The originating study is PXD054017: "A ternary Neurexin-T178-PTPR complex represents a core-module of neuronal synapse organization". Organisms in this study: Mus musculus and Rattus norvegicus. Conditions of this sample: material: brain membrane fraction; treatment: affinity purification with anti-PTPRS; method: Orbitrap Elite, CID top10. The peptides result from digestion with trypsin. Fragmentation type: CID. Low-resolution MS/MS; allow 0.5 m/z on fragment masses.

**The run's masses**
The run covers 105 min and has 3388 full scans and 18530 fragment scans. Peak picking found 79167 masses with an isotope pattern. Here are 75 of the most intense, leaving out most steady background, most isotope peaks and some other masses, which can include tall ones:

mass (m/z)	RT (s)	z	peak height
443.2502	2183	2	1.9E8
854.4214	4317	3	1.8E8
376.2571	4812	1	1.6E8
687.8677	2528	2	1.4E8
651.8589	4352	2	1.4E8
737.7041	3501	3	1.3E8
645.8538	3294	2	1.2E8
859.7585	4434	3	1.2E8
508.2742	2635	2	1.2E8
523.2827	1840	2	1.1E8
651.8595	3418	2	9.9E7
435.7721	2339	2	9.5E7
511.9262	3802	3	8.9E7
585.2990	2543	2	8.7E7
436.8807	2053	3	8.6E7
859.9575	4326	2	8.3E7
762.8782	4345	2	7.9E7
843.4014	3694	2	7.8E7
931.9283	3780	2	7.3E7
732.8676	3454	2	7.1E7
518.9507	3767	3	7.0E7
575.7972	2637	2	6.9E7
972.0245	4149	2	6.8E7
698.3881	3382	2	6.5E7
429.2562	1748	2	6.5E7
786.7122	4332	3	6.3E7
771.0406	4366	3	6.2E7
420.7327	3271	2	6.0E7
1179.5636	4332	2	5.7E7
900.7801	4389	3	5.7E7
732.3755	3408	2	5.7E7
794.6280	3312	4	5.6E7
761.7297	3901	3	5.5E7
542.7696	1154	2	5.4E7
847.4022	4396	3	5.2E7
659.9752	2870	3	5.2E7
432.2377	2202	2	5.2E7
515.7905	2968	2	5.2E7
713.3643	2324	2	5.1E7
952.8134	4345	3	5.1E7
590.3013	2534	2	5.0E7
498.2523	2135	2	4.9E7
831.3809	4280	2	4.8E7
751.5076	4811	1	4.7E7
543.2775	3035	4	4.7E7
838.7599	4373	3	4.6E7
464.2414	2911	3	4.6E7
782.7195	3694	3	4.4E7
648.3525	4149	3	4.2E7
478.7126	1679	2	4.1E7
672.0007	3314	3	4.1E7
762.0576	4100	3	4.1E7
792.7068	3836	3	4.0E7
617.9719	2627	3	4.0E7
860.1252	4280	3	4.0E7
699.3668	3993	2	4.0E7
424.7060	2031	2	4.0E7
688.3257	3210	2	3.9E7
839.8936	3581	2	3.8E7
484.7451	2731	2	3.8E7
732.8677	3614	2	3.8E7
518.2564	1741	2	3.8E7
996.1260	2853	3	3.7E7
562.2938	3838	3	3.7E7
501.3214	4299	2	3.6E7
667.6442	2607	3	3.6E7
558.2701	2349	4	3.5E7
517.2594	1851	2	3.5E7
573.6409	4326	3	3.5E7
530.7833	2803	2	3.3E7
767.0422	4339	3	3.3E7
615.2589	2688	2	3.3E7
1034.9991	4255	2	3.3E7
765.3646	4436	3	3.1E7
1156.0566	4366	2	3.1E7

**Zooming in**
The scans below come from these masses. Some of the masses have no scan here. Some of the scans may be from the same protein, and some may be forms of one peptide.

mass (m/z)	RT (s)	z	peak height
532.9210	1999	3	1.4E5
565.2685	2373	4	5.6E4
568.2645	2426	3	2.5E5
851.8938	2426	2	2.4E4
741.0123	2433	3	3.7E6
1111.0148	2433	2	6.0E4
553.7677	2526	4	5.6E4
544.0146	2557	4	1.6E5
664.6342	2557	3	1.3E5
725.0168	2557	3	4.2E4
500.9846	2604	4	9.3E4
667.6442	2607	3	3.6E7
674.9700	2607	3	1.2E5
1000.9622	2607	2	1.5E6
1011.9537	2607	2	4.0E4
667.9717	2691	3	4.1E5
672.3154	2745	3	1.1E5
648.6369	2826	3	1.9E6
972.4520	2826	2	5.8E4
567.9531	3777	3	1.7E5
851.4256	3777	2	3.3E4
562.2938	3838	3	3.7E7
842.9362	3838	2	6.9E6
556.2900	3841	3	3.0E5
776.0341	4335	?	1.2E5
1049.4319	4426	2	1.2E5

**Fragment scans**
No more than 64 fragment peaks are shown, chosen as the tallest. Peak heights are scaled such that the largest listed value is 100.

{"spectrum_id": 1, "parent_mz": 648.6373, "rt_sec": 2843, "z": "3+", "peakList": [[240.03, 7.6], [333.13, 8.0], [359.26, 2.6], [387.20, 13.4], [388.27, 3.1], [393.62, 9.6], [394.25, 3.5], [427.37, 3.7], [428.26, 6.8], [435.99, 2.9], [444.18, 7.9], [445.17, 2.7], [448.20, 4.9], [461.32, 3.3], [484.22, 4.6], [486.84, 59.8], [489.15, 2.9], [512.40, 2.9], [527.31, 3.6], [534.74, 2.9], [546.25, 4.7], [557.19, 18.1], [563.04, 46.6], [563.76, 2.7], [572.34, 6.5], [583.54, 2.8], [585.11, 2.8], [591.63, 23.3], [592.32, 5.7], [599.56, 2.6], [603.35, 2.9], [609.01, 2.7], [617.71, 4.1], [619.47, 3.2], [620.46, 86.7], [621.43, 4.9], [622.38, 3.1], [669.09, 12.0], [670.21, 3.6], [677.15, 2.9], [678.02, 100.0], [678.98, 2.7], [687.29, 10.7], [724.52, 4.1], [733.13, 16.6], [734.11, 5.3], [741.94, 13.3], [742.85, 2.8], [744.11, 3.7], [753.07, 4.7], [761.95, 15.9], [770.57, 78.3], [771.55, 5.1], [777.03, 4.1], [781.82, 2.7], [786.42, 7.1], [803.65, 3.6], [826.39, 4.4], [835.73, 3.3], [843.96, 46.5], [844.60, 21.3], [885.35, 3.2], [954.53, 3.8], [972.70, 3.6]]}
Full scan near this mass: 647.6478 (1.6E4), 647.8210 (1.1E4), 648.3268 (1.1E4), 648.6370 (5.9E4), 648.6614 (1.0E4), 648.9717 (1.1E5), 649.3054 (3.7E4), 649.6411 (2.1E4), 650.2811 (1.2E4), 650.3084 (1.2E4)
Matched peaks:
546.25	y6
786.42	y8 +HC
393.62	y8++
591.63	y12++
620.46	y13++ +G
678.02	y14++ +D
741.94	y15++ +Q
770.57	y16++ +G
843.96	y17++ +F
563.04	y17+++
669.09	y14-H2O++
733.13	y15-H2O++
557.19	y17-H2O+++
387.20	b3-H2O
444.18	b4-H2O
687.29	b6-H2O
486.84	y10++ or b9++
Matches:
#1 EQFGQDGPISVHCSAGVGR (near certain)
Protein: Receptor-type tyrosine-protein phosphatase S (Ptprs, B0V2N1, Mus musculus) (or a close relative)

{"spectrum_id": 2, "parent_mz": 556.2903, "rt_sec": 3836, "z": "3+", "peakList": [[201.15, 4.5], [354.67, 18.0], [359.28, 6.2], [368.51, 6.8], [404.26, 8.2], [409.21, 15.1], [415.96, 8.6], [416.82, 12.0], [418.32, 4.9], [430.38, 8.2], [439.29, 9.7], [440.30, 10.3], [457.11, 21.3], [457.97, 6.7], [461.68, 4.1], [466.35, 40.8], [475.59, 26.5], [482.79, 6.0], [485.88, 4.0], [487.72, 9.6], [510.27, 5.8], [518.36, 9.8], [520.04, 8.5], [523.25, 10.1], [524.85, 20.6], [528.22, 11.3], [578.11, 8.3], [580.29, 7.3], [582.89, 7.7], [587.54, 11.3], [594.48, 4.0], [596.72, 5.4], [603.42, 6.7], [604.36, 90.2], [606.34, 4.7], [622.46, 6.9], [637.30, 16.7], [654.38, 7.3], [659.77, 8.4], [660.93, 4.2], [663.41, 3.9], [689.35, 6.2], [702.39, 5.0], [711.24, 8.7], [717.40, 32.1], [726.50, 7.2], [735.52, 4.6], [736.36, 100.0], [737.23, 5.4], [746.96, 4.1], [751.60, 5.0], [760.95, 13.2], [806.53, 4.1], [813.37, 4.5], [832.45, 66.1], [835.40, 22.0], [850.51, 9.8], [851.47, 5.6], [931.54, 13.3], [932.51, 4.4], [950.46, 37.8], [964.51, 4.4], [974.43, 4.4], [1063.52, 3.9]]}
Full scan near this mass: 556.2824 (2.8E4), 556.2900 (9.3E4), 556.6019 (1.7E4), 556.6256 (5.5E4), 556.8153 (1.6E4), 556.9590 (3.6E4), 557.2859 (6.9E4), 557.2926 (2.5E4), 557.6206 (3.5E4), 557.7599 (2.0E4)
Matched peaks:
604.36	y5
717.40	y6 +I
359.28	y6++
832.45	y7 +D
416.82	y7++
931.54	y8 +V
466.35	y8++
580.29	b4
637.30	b5 +G
736.36	b6 +V
835.40	b7 +V
418.32	b7++
950.46	b8 +D
475.59	b8++
1063.52	b9 +I
711.24	b12++ +FQT[-18.0106]
760.95	b13++ +V
439.29	y4-H2O
440.30	y4-NH3
409.21	b7-H2O++
523.25	b9-H2O++
702.39	b12-H2O++
737.23	b6 isotope
Matches:
#1 MRYEGVVDIFQT[-18.0106]VK (likely)
Protein: Receptor-type tyrosine-protein phosphatase S (Ptprs, B0V2N1, Mus musculus) (or a close relative), if the peptide is right

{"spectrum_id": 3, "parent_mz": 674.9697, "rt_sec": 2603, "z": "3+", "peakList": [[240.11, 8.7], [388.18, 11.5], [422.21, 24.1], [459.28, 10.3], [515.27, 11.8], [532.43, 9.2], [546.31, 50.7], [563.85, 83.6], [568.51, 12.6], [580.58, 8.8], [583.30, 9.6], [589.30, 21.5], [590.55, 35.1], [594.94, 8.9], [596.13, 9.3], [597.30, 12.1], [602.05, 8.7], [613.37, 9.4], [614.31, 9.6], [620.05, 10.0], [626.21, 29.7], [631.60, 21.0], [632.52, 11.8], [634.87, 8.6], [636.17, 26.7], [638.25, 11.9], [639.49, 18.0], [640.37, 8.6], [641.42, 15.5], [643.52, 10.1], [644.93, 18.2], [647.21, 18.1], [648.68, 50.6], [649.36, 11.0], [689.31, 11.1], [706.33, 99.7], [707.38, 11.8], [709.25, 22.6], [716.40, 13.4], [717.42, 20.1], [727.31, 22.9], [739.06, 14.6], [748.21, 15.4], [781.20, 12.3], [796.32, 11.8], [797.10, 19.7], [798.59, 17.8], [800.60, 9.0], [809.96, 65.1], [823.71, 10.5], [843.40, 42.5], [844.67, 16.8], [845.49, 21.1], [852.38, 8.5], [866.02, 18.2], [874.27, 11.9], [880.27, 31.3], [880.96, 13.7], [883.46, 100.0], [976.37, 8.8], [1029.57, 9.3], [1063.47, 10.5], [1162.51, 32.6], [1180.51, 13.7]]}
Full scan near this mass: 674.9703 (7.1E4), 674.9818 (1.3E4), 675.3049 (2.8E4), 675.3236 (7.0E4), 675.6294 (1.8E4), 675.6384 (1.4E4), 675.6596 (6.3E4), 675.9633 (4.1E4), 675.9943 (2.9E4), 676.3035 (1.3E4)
Relative to scan 1, this peptide measures about 79.00 Da heavier. The peaks in common include scan 1's y6. Moved by the same mass, divided by the ion's charge: scan 1's y14++ to 717.42, y16++ to 809.96, y17++ to 883.46.
Matched peaks:
459.28	y5
546.31	y6 +S
706.33	y7 +C[+57.0215]
843.40	y8 +H
422.21	y8++
1029.57	y10 +SV
515.27	y10++
648.68	y13++ +GPI
717.42	y14++ +D[+21.9819]
809.96	y16++ +GQ
883.46	y17++ +F
727.31	b6
1180.51	b11
590.55	b11++
689.31	y7-NH3
240.11	b2-H2O
709.25	b6-H2O
1063.47	b10-H2O
532.43	b10-H2O++
1162.51	b11-H2O
388.18	y4 or b3-NH3
707.38	y7 isotope
Matches:
#1 EQFGQDGPISVHC[+57.0215]SAGVGR, carrying a sodium ion in place of a proton (+21.982 Da) at an undetermined site (very likely)
Protein: Receptor-type tyrosine-protein phosphatase S (Ptprs, B0V2N1, Mus musculus) (or a close relative)

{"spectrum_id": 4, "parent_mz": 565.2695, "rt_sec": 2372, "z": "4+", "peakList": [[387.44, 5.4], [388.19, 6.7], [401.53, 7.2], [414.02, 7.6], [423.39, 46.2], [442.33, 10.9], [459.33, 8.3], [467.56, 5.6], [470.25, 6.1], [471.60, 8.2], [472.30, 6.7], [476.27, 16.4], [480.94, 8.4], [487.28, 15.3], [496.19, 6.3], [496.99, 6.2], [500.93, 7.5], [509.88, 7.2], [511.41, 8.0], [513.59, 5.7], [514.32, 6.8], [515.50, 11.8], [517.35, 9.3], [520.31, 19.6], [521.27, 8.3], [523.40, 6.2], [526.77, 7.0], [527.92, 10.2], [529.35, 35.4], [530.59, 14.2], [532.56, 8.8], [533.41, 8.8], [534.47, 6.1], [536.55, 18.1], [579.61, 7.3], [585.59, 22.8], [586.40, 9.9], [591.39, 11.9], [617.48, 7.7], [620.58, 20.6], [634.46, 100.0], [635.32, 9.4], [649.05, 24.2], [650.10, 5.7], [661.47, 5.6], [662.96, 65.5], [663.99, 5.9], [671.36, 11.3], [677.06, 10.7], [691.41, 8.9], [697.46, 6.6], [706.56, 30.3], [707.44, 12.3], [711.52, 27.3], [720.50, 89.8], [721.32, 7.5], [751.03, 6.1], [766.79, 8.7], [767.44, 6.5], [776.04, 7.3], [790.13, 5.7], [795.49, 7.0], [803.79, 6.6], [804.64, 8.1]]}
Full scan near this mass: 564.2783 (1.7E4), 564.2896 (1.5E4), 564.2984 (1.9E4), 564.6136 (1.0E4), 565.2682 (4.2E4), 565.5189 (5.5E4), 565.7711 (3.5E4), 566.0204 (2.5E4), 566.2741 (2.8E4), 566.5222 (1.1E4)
Matched peaks:
388.19	y4
459.33	y5 +A
706.56	y7 +C[+57.0215]S
529.35	y10++ +S[+27.9949]VH
423.39	y12+++ +PI
662.96	y13++ +G
720.50	y14++ +D
487.28	b4
691.41	b6 +FG
442.33	y5-NH3 or y13+++
634.46	b5 or y12++
707.44	y7 isotope
Matches:
#1 TKEQFGQDGPIS[+27.9949]VHC[+57.0215]SAGVGR (likely)
#2 TKEQFGQDGPISVHC[+57.0215]S[+27.9949]AGVGR (long shot)
The peaks do not settle the modification site.
Protein: Receptor-type tyrosine-protein phosphatase S (Ptprs, B0V2N1, Mus musculus) (or a close relative)

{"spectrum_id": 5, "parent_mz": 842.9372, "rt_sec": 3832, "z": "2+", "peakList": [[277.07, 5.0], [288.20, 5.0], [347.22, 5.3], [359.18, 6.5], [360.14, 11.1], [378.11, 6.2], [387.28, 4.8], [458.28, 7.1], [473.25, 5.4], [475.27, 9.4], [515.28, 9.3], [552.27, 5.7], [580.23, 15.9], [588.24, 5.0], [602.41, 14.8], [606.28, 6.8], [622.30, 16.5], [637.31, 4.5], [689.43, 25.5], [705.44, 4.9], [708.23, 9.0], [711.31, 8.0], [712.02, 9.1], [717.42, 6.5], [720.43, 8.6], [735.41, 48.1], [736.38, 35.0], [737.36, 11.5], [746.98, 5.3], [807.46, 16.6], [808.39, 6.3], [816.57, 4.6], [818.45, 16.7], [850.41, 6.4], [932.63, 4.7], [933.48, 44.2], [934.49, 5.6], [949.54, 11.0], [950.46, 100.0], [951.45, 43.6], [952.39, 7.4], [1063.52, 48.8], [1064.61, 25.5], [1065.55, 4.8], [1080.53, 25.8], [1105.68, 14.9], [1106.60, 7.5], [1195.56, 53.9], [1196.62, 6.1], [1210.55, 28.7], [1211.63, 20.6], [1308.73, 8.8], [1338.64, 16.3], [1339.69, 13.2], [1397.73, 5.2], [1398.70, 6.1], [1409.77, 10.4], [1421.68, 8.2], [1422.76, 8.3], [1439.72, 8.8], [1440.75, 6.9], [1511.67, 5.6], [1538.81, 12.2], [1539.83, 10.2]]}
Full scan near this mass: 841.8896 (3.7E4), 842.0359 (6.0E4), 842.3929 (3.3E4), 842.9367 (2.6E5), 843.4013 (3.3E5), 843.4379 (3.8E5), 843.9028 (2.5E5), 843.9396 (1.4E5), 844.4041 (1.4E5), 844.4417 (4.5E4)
Matched peaks:
347.22	y3 +TVK
475.27	y4 +Q
622.30	y5 +F
735.41	y6 +I
850.41	y7 +D
949.54	y8 +V
1105.68	y10 +GV
1397.73	y12 +YE
288.20	b2 +MR
580.23	b4 +YE
637.31	b5 +G
950.46	b8 +VVD
1063.52	b9 +I
1210.55	b10 +F
1338.64	b11 +Q
1439.72	b12 +T
720.43	b12++
1538.81	b13 +V
458.28	y4-NH3
717.42	y6-H2O
818.45	b7-NH3
933.48	b8-NH3
1421.68	b12-H2O
1422.76	b12-NH3
552.27	a4
934.49	b8-NH3 isotope
951.45	b8 isotope
1064.61	b9 isotope
1106.60	y10 isotope
1211.63	b10 isotope
1339.69	b11 isotope
1440.75	b12 isotope
1539.83	b13 isotope
Matches:
#1 MRYEGVVDIFQTVK (near certain)
Protein: Receptor-type tyrosine-protein phosphatase S (Ptprs, B0V2N1, Mus musculus) (or a close relative)

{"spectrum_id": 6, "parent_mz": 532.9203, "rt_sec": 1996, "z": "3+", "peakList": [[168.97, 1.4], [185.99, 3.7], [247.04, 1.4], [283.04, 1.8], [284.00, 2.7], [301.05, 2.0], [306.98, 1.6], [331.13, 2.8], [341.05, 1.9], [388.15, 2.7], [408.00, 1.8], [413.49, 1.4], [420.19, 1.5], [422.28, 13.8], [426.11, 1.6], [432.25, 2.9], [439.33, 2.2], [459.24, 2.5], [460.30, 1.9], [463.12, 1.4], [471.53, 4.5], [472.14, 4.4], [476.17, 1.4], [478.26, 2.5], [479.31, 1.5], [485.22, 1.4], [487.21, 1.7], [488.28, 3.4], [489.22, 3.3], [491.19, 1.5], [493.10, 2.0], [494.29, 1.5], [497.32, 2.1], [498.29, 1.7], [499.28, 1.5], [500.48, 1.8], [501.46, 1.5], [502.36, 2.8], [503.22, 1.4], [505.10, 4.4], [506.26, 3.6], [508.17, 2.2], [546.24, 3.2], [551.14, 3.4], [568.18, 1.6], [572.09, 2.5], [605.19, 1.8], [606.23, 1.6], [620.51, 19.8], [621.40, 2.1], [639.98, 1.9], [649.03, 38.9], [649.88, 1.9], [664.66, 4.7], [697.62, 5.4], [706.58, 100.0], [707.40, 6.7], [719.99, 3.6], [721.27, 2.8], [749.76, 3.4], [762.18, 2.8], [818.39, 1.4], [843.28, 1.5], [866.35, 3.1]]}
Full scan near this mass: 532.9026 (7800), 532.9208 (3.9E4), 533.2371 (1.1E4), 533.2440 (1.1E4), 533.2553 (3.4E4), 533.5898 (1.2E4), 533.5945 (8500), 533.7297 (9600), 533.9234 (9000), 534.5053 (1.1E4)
Relative to scan 3, the neutral mass is about 426.15 Da lighter. Recurring here: scan 3's y5, y6, y8++ and y13++. Moved by the same mass: scan 3's b6 to 301.05 (b3 here).
Matched peaks:
331.13	y3 +VGR
388.15	y4 +G
459.24	y5 +A
546.24	y6 +S
422.28	y8++ +HC[+57.0215]
620.51	y12++
649.03	y13++ +G
706.58	y14++ +D
185.99	b2 +GQ
301.05	b3 +D
284.00	b3-NH3
Matches:
#1 GQDGPISVHC[+57.0215]SAGVGR (near certain)
Protein: Receptor-type tyrosine-protein phosphatase S (Ptprs, B0V2N1, Mus musculus) (or a close relative)

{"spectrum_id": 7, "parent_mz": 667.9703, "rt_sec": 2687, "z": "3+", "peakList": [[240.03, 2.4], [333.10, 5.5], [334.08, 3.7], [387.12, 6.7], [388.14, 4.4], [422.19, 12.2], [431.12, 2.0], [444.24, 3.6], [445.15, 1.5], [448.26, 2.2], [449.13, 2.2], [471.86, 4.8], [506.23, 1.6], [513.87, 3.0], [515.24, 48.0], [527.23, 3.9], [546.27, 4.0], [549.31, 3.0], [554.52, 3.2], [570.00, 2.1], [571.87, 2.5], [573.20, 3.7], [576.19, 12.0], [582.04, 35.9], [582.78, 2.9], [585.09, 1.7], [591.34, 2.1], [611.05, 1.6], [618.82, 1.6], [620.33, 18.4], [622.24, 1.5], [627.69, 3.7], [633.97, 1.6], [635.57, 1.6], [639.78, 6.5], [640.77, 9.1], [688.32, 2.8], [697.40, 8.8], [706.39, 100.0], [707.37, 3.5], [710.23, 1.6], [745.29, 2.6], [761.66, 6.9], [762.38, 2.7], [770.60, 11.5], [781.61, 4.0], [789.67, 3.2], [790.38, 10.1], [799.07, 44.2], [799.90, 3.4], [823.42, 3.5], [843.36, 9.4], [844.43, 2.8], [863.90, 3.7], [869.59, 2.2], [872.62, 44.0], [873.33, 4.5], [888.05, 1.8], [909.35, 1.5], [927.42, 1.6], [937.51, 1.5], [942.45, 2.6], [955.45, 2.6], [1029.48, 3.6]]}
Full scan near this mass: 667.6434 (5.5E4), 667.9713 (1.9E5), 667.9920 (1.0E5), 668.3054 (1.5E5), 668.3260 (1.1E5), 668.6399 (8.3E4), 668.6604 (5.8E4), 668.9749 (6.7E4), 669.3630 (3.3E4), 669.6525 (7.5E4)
Against scan 1, the neutral mass is about 58.00 Da heavier. The peaks in common include that scan's y6. Moved by the same mass, divided by the ion's charge: that scan's y8++ to 422.19, y12++ to 620.33, y15++ to 770.60, y17++ to 872.62.
Matched peaks:
546.27	y6
843.36	y8 +HC[+57.0215]
422.19	y8++
942.45	y9 +V
471.86	y9++
1029.48	y10 +S
515.24	y10++
620.33	y12++ +PI
770.60	y15++ +Q[+0.9840]DG
872.62	y17++ +FG
591.34	b5
697.40	y14-H2O++
790.38	y16-H2O++
240.03	b2-H2O
387.12	b3-H2O
444.24	b4-H2O
573.20	b5-H2O
745.29	b7-H2O
640.77	b12-NH3++ or y13-NH3++
706.39	y7 or y14++
799.07	b15-H2O++ or y16++
844.43	y8 isotope
Matches:
#1 EQFGQ[+0.9840]DGPISVHC[+57.0215]SAGVGR (very likely)
#2 EQ[+0.9840]FGQDGPISVHC[+57.0215]SAGVGR (long shot)
The peaks do not settle the modification site.
Protein: Receptor-type tyrosine-protein phosphatase S (Ptprs, B0V2N1, Mus musculus) (or a close relative)

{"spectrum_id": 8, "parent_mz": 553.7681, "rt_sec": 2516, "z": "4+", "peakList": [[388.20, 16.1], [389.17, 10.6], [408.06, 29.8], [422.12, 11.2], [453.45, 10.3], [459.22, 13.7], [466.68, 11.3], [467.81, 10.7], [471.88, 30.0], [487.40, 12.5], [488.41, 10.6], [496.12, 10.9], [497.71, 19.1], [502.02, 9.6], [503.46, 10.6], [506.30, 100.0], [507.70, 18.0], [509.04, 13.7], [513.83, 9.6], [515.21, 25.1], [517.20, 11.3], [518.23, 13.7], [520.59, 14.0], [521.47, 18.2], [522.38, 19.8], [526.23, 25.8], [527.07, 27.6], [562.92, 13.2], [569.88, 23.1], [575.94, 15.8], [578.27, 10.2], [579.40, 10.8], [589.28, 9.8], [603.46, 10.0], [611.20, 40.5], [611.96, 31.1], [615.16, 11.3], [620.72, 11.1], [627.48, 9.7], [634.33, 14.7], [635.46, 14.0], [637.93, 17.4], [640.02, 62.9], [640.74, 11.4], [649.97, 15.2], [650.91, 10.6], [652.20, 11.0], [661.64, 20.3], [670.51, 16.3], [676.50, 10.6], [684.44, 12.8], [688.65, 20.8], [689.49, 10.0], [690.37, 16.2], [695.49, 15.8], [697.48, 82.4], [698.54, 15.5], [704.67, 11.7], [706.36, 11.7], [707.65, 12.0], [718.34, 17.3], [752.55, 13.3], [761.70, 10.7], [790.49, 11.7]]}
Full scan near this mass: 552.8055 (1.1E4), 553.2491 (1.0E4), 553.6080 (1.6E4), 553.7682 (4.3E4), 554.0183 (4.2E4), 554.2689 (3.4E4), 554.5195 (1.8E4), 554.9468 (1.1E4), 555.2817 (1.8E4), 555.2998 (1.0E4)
Matched peaks:
388.20	y4
459.22	y5 +A
706.36	y7 +C[+57.0215]S
506.30	y10++ +S[-18.0106]VH
562.92	y11++ +I
611.20	y12++ +P
640.02	y13++ +G
697.48	y14++ +D
634.33	b5
Matches:
#1 TKEQFGQDGPIS[-18.0106]VHC[+57.0215]SAGVGR (very likely)
Protein: Receptor-type tyrosine-protein phosphatase S (Ptprs, B0V2N1, Mus musculus) (or a close relative)

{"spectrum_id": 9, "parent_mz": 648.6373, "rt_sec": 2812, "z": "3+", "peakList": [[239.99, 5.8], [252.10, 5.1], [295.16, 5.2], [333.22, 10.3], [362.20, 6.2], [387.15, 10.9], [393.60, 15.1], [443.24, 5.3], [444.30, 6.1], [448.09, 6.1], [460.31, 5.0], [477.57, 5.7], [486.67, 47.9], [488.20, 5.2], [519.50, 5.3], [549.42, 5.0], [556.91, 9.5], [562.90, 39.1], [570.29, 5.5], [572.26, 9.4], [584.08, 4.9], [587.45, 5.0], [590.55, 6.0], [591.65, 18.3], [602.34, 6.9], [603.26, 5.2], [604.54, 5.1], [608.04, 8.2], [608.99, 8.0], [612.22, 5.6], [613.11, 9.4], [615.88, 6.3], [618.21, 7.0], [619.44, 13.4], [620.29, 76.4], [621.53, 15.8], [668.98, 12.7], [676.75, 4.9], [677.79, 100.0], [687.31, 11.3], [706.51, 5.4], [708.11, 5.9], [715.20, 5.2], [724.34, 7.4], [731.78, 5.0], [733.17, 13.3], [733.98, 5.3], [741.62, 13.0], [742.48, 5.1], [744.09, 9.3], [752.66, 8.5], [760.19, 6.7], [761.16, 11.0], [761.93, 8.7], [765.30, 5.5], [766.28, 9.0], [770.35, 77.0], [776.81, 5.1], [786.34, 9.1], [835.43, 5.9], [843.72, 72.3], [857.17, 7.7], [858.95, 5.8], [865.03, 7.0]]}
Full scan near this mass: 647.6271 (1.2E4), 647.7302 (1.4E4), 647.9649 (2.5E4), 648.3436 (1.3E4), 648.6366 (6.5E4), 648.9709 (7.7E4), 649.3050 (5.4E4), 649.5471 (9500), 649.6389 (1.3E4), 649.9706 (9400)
Same precursor as scan 1. Shared peaks include that scan's y8, y8++, y12++, y13++, y14++, y16++, y17++ and y17+++.
Matched peaks:
786.34	y8
393.60	y8++
443.24	y9++ +V
591.65	y12++ +PIS
620.29	y13++ +G
677.79	y14++ +D
770.35	y16++ +GQ
843.72	y17++ +F
562.90	y17+++
668.98	y14-H2O++
387.15	b3-H2O
572.26	b5-H2O
687.31	b6-H2O
486.67	y10++ or b9++
Matches:
#1 EQFGQDGPISVHCSAGVGR (near certain)
Protein: Receptor-type tyrosine-protein phosphatase S (Ptprs, B0V2N1, Mus musculus) (or a close relative)

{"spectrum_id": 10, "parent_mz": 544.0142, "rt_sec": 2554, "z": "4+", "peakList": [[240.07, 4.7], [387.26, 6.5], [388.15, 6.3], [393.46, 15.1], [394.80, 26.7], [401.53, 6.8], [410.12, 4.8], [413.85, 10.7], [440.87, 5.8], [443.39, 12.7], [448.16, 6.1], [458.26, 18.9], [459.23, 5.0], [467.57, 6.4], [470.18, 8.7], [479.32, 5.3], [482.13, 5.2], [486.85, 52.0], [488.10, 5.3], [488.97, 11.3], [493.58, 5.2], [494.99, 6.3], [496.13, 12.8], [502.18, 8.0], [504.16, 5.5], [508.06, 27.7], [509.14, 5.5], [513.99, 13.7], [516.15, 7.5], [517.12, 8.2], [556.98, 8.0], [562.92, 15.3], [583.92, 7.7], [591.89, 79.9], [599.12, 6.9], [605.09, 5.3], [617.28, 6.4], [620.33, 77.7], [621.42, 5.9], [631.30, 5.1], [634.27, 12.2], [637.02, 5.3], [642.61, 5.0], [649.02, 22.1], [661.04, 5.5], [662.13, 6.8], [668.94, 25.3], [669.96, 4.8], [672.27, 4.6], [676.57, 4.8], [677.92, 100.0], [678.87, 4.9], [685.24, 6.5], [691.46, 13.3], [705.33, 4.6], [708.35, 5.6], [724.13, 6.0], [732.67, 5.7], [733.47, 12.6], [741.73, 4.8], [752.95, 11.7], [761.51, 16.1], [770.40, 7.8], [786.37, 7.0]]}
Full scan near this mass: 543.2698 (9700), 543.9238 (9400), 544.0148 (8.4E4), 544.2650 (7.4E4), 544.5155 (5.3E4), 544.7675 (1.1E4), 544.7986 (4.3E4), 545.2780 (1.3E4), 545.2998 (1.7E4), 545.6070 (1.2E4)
Against scan 8, the neutral mass is about 39.02 Da lighter. The peaks in common include scan 8's b5. Shifted by that mass, divided by the ion's charge: scan 8's y10++ to 486.85, y12++ to 591.89, y13++ to 620.33, y14++ to 677.92.
Matched peaks:
649.02	y7
786.37	y8 +H
393.46	y8++
443.39	y9++ +V
486.85	y10++ +S
591.89	y12++ +PI
394.80	y12+++
620.33	y13++ +G
413.85	y13+++
677.92	y14++ +D
741.73	y15++ +Q
513.99	y16+++ +G
562.92	y17+++ +F
634.27	b5
496.13	b9++
470.18	b4-NH3
691.46	y20+++ or b6
Matches:
#1 TKEQFGQDGPISVHCSAGVGR (near certain)
Protein: Receptor-type tyrosine-protein phosphatase S (Ptprs, B0V2N1, Mus musculus) (or a close relative)

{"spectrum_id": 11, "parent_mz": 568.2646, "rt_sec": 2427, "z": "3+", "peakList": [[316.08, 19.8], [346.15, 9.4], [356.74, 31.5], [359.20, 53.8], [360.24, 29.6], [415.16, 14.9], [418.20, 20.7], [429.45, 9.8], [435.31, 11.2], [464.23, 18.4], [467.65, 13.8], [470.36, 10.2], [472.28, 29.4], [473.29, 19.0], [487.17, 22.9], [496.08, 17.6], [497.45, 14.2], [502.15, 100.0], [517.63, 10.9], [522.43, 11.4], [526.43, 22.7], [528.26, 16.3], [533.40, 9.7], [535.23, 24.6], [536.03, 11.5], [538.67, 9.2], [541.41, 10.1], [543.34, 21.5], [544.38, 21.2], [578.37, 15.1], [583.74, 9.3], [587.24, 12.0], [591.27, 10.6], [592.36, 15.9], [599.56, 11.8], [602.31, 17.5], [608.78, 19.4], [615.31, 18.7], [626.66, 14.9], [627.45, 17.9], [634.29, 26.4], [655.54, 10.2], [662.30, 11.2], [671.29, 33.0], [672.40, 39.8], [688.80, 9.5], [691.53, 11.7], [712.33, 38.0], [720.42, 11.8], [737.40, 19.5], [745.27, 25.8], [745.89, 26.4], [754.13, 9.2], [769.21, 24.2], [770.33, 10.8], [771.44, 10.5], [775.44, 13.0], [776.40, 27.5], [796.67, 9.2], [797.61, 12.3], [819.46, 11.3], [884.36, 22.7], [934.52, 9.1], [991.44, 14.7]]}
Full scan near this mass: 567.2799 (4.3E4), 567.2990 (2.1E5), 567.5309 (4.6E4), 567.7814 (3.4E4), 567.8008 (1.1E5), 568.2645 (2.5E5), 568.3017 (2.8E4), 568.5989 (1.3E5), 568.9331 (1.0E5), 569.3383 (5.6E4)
Relative to scan 10, the neutral mass is about 470.26 Da lighter. Recurring here: scan 10's b5. Shifted by that mass, divided by the ion's charge: scan 10's y8 to 316.08 (y2 here), y12++ to 356.74 (y6++ here).
Matched peaks:
316.08	y2 +HC[+57.0215]
415.16	y3 +V
502.15	y4 +S
615.31	y5 +I
712.33	y6 +P
356.74	y6++
884.36	y8 +DG
535.23	y10++ +GQ
608.78	y11++ +F
737.40	y13++ +EQ
359.20	b3 +TKE
487.17	b4 +Q
634.29	b5 +F
346.15	b6++ +G
819.46	b7 +Q
467.65	b8++ +D
991.44	b9 +G
Matches:
#1 TKEQFGQDGPISVHC[+57.0215] (near certain)
Protein: Receptor-type tyrosine-protein phosphatase S (Ptprs, B0V2N1, Mus musculus) (or a close relative)

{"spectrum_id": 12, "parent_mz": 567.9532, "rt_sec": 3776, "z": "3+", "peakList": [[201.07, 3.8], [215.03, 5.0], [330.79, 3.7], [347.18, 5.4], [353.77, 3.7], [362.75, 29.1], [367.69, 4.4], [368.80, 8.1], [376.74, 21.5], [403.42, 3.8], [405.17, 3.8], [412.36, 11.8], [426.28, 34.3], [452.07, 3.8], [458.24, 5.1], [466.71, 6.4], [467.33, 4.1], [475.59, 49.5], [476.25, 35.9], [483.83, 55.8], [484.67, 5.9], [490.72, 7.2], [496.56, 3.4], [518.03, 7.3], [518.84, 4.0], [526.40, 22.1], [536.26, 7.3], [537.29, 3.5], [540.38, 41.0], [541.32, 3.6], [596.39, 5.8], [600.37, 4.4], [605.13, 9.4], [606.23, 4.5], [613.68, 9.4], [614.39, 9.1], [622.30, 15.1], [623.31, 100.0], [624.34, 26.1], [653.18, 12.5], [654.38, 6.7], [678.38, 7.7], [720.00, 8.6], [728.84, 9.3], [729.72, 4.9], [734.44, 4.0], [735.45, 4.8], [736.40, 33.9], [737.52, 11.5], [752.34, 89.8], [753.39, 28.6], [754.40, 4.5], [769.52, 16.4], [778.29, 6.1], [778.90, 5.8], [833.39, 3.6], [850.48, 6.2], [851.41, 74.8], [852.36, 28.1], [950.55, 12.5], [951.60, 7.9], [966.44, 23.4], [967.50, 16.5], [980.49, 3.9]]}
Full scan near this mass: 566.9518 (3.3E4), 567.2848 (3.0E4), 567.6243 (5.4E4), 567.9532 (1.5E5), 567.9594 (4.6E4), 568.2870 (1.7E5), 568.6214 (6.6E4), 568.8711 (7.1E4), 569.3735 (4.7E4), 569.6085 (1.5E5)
Matched peaks:
347.18	y3 +TVK
476.25	y4 +Q[+0.9840]
623.31	y5 +F
736.40	y6 +I
368.80	y6++
950.55	y8 +VD
475.59	y8++
653.18	b5
752.34	b6 +V
376.74	b6++
966.44	b8 +VD
483.83	b8++
540.38	b9++ +I
613.68	b10++ +F
678.38	b11++ +Q[+0.9840]
728.84	b12++ +T
458.24	y4-H2O
720.00	b12-H2O++
426.28	y7++ or b7++
769.52	b13-H2O++ or y13-NH3++
851.41	y7 or b7
624.34	y5 isotope
654.38	b5 isotope
737.52	y6 isotope
753.39	b6 isotope
951.60	y8 isotope
967.50	b8 isotope
Matches:
#1 M[+15.9949]RYEGVVDIFQ[+0.9840]TVK (near certain)
Protein: Receptor-type tyrosine-protein phosphatase S (Ptprs, B0V2N1, Mus musculus) (or a close relative)

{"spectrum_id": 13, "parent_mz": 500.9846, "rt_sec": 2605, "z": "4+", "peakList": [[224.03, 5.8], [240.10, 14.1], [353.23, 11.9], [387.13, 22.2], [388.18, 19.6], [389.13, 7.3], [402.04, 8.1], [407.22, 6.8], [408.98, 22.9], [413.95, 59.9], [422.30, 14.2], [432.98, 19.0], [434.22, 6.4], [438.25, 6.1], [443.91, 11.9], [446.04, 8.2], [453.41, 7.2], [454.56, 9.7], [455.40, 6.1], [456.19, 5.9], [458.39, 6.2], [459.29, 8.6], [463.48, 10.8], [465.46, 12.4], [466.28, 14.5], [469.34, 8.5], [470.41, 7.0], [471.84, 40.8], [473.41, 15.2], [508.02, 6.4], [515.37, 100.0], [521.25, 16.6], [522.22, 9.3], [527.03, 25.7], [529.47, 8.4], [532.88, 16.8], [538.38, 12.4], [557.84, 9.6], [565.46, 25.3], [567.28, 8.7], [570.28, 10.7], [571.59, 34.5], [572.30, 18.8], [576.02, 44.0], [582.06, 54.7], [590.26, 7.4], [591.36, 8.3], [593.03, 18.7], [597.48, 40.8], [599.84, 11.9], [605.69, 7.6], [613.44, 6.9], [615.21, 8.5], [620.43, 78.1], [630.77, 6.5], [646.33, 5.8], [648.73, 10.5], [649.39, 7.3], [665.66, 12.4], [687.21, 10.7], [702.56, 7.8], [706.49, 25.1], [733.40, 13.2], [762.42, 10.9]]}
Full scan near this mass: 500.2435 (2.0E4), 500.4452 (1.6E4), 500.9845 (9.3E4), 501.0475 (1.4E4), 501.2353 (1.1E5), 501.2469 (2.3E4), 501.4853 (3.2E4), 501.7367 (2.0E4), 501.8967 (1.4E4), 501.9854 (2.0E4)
Against scan 9, this peptide measures about 57.02 Da heavier. Shifted by that mass, divided by the ion's charge: scan 9's y9++ to 471.84, y12++ to 620.43, y17+++ to 582.06.
Matched peaks:
459.29	y5
471.84	y9++
515.37	y10++ +S
571.59	y11++ +I
620.43	y12++ +P
413.95	y12+++
582.06	y17+++
590.26	b5
762.42	b7 +DG
240.10	b2-H2O
387.13	b3-H2O
687.21	b6-H2O
648.73	y13++ or b12++
706.49	y14++ or y7
Matches:
#1 EQFGQDGPISVHC[+57.0215]SAGVGR (near certain)
Protein: Receptor-type tyrosine-protein phosphatase S (Ptprs, B0V2N1, Mus musculus) (or a close relative)

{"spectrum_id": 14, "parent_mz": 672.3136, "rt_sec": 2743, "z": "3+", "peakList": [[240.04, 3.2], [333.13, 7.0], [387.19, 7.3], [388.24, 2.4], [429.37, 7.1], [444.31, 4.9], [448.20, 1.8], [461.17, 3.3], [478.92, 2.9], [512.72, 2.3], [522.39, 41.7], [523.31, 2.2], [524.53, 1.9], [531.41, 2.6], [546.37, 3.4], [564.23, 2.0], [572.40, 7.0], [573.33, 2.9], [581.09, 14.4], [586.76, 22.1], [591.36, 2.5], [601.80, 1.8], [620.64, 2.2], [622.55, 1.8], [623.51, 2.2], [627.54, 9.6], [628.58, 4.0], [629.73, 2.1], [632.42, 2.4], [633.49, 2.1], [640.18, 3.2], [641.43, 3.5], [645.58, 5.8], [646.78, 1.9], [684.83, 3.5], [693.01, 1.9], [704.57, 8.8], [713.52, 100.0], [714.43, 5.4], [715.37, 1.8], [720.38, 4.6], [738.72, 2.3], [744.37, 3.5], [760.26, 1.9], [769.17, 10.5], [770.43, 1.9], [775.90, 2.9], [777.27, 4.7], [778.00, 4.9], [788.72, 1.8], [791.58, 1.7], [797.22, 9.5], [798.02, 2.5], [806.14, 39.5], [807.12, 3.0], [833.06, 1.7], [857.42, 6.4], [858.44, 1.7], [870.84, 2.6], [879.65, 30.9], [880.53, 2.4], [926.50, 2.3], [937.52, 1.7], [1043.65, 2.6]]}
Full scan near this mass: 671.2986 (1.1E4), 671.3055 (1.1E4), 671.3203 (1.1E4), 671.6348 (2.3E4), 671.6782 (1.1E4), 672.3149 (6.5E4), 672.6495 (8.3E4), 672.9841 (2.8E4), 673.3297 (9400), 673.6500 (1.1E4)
Relative to scan 13, the neutral mass is about 14.01 Da heavier. Moved by the same mass, divided by the ion's charge: that scan's y9++ to 478.92, y10++ to 522.39, y12++ to 627.54, y17+++ to 586.76.
Matched peaks:
546.37	y6
720.38	y7 +C[+71.0371]
857.42	y8 +H
478.92	y9++ +V
1043.65	y10 +S
522.39	y10++
627.54	y12++ +PI
713.52	y14++ +DG
806.14	y16++ +GQ
879.65	y17++ +F
586.76	y17+++
704.57	y14-H2O++
769.17	y15-NH3++
387.19	b3-H2O
744.37	b7-H2O
581.09	y17-NH3+++ or y17-H2O+++
797.22	y16-H2O++ or y16-NH3++
858.44	y8 isotope
Matches:
#1 EQFGQDGPISVHC[+71.0371]SAGVGR (likely)
Protein: Receptor-type tyrosine-protein phosphatase S (Ptprs, B0V2N1, Mus musculus) (or a close relative), if the peptide is right

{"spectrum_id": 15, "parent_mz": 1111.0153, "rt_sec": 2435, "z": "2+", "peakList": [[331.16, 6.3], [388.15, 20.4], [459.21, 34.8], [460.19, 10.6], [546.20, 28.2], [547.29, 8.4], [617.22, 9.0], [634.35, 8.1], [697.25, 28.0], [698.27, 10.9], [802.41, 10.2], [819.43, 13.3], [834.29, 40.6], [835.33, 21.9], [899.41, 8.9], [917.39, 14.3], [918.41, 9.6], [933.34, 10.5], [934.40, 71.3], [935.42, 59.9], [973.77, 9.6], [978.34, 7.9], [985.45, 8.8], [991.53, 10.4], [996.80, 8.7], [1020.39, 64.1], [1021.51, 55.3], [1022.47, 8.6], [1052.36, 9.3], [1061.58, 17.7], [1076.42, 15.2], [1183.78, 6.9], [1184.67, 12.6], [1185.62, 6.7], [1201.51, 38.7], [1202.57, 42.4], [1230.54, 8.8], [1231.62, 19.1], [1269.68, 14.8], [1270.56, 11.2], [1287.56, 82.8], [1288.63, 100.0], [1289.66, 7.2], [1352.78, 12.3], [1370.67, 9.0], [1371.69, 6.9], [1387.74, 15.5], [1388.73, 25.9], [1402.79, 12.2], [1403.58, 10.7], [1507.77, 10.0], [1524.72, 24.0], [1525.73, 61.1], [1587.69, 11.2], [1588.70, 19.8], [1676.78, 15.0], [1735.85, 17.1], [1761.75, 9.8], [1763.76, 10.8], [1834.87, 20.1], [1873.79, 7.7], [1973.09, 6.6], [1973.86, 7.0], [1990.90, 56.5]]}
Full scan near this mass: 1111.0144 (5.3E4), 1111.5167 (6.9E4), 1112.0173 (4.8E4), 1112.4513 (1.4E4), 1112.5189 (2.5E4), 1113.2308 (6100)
Compared with scan 10, the neutral mass is about 47.99 Da heavier. Shared peaks include that scan's b5. Shifted by that mass: that scan's y7 to 697.25, y8 to 834.29.
Matched peaks:
388.15	y4
459.21	y5 +A
546.20	y6 +S
697.25	y7 +C[+47.9847]
834.29	y8 +H
933.34	y9 +V
1020.39	y10 +S
1230.54	y12 +PI
1287.56	y13 +G
1587.69	y16 +GQD
634.35	b5
819.43	b7 +GQ
934.40	b8 +D
991.53	b9 +G
1201.51	b11 +PI
1288.63	b12 +S
1387.74	b13 +V
1524.72	b14 +H
617.22	b5-NH3
802.41	b7-NH3
917.39	b8-NH3
1370.67	b13-NH3
1873.79	b18-NH3
460.19	y5 isotope
547.29	y6 isotope
698.27	y7 isotope
835.33	y8 isotope
918.41	b8-NH3 isotope
1289.66	b12 isotope
1371.69	b13-NH3 isotope
Matches:
#1 TKEQFGQDGPISVHC[+47.9847]SAGVGR (very likely)
Protein: Receptor-type tyrosine-protein phosphatase S (Ptprs, B0V2N1, Mus musculus) (or a close relative)

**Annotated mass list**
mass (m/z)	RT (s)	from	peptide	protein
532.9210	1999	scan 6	GQDGPISVHC[+57.0215]SAGVGR	Ptprs (or a close relative)
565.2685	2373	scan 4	TKEQFGQDGPIS[+27.9949]VHC[+57.0215]SAGVGR (site uncertain)	Ptprs (or a close relative)
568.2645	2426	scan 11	TKEQFGQDGPISVHC[+57.0215]	Ptprs (or a close relative)
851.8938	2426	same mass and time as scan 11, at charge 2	TKEQFGQDGPISVHC[+57.0215]	Ptprs (or a close relative)
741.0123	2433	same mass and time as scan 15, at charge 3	TKEQFGQDGPISVHC[+47.9847]SAGVGR	Ptprs (or a close relative)
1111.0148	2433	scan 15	TKEQFGQDGPISVHC[+47.9847]SAGVGR	Ptprs (or a close relative)
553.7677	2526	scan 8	TKEQFGQDGPIS[-18.0106]VHC[+57.0215]SAGVGR	Ptprs (or a close relative)
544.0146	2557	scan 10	TKEQFGQDGPISVHCSAGVGR	Ptprs (or a close relative)
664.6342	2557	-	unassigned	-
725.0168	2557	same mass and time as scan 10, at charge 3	TKEQFGQDGPISVHCSAGVGR	Ptprs (or a close relative)
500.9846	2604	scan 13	EQFGQDGPISVHC[+57.0215]SAGVGR	Ptprs (or a close relative)
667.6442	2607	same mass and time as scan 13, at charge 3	EQFGQDGPISVHC[+57.0215]SAGVGR	Ptprs (or a close relative)
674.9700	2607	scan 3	EQFGQDGPISVHC[+57.0215]SAGVGR and a sodium ion in place of a proton (+21.982 Da), position not fixed by the fragments	Ptprs (or a close relative)
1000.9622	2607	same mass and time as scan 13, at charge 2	EQFGQDGPISVHC[+57.0215]SAGVGR	Ptprs (or a close relative)
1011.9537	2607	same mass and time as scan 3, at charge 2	EQFGQDGPISVHC[+57.0215]SAGVGR + a sodium ion in place of a proton (+21.982 Da) (site open)	Ptprs (or a close relative)
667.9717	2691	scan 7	EQFGQ[+0.9840]DGPISVHC[+57.0215]SAGVGR (site uncertain)	Ptprs (or a close relative)
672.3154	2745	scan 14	EQFGQDGPISVHC[+71.0371]SAGVGR (uncertain)	Ptprs (or a close relative), if the peptide is right
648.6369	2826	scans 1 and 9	EQFGQDGPISVHCSAGVGR	Ptprs (or a close relative)
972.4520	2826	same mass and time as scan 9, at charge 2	EQFGQDGPISVHCSAGVGR	Ptprs (or a close relative)
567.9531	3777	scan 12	M[+15.9949]RYEGVVDIFQ[+0.9840]TVK	Ptprs (or a close relative)
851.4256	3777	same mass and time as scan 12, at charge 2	M[+15.9949]RYEGVVDIFQ[+0.9840]TVK	Ptprs (or a close relative)
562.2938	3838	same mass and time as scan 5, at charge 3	MRYEGVVDIFQTVK	Ptprs (or a close relative)
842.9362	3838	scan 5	MRYEGVVDIFQTVK	Ptprs (or a close relative)
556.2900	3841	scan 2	MRYEGVVDIFQT[-18.0106]VK (uncertain)	Ptprs (or a close relative), if the peptide is right
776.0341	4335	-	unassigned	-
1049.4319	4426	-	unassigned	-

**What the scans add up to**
- Scans 1, 3, 4, 5, 6, 7, 8, 9, 10, 11, 12, 13 and 15: 5 peptides of Receptor-type tyrosine-protein phosphatase S (Ptprs, B0V2N1, Mus musculus). These scans cover residues 1825-1845 and 1859-1872 of its 1907 residues. Each could also come from a close relative. Scans 2 and 14 may belong here too.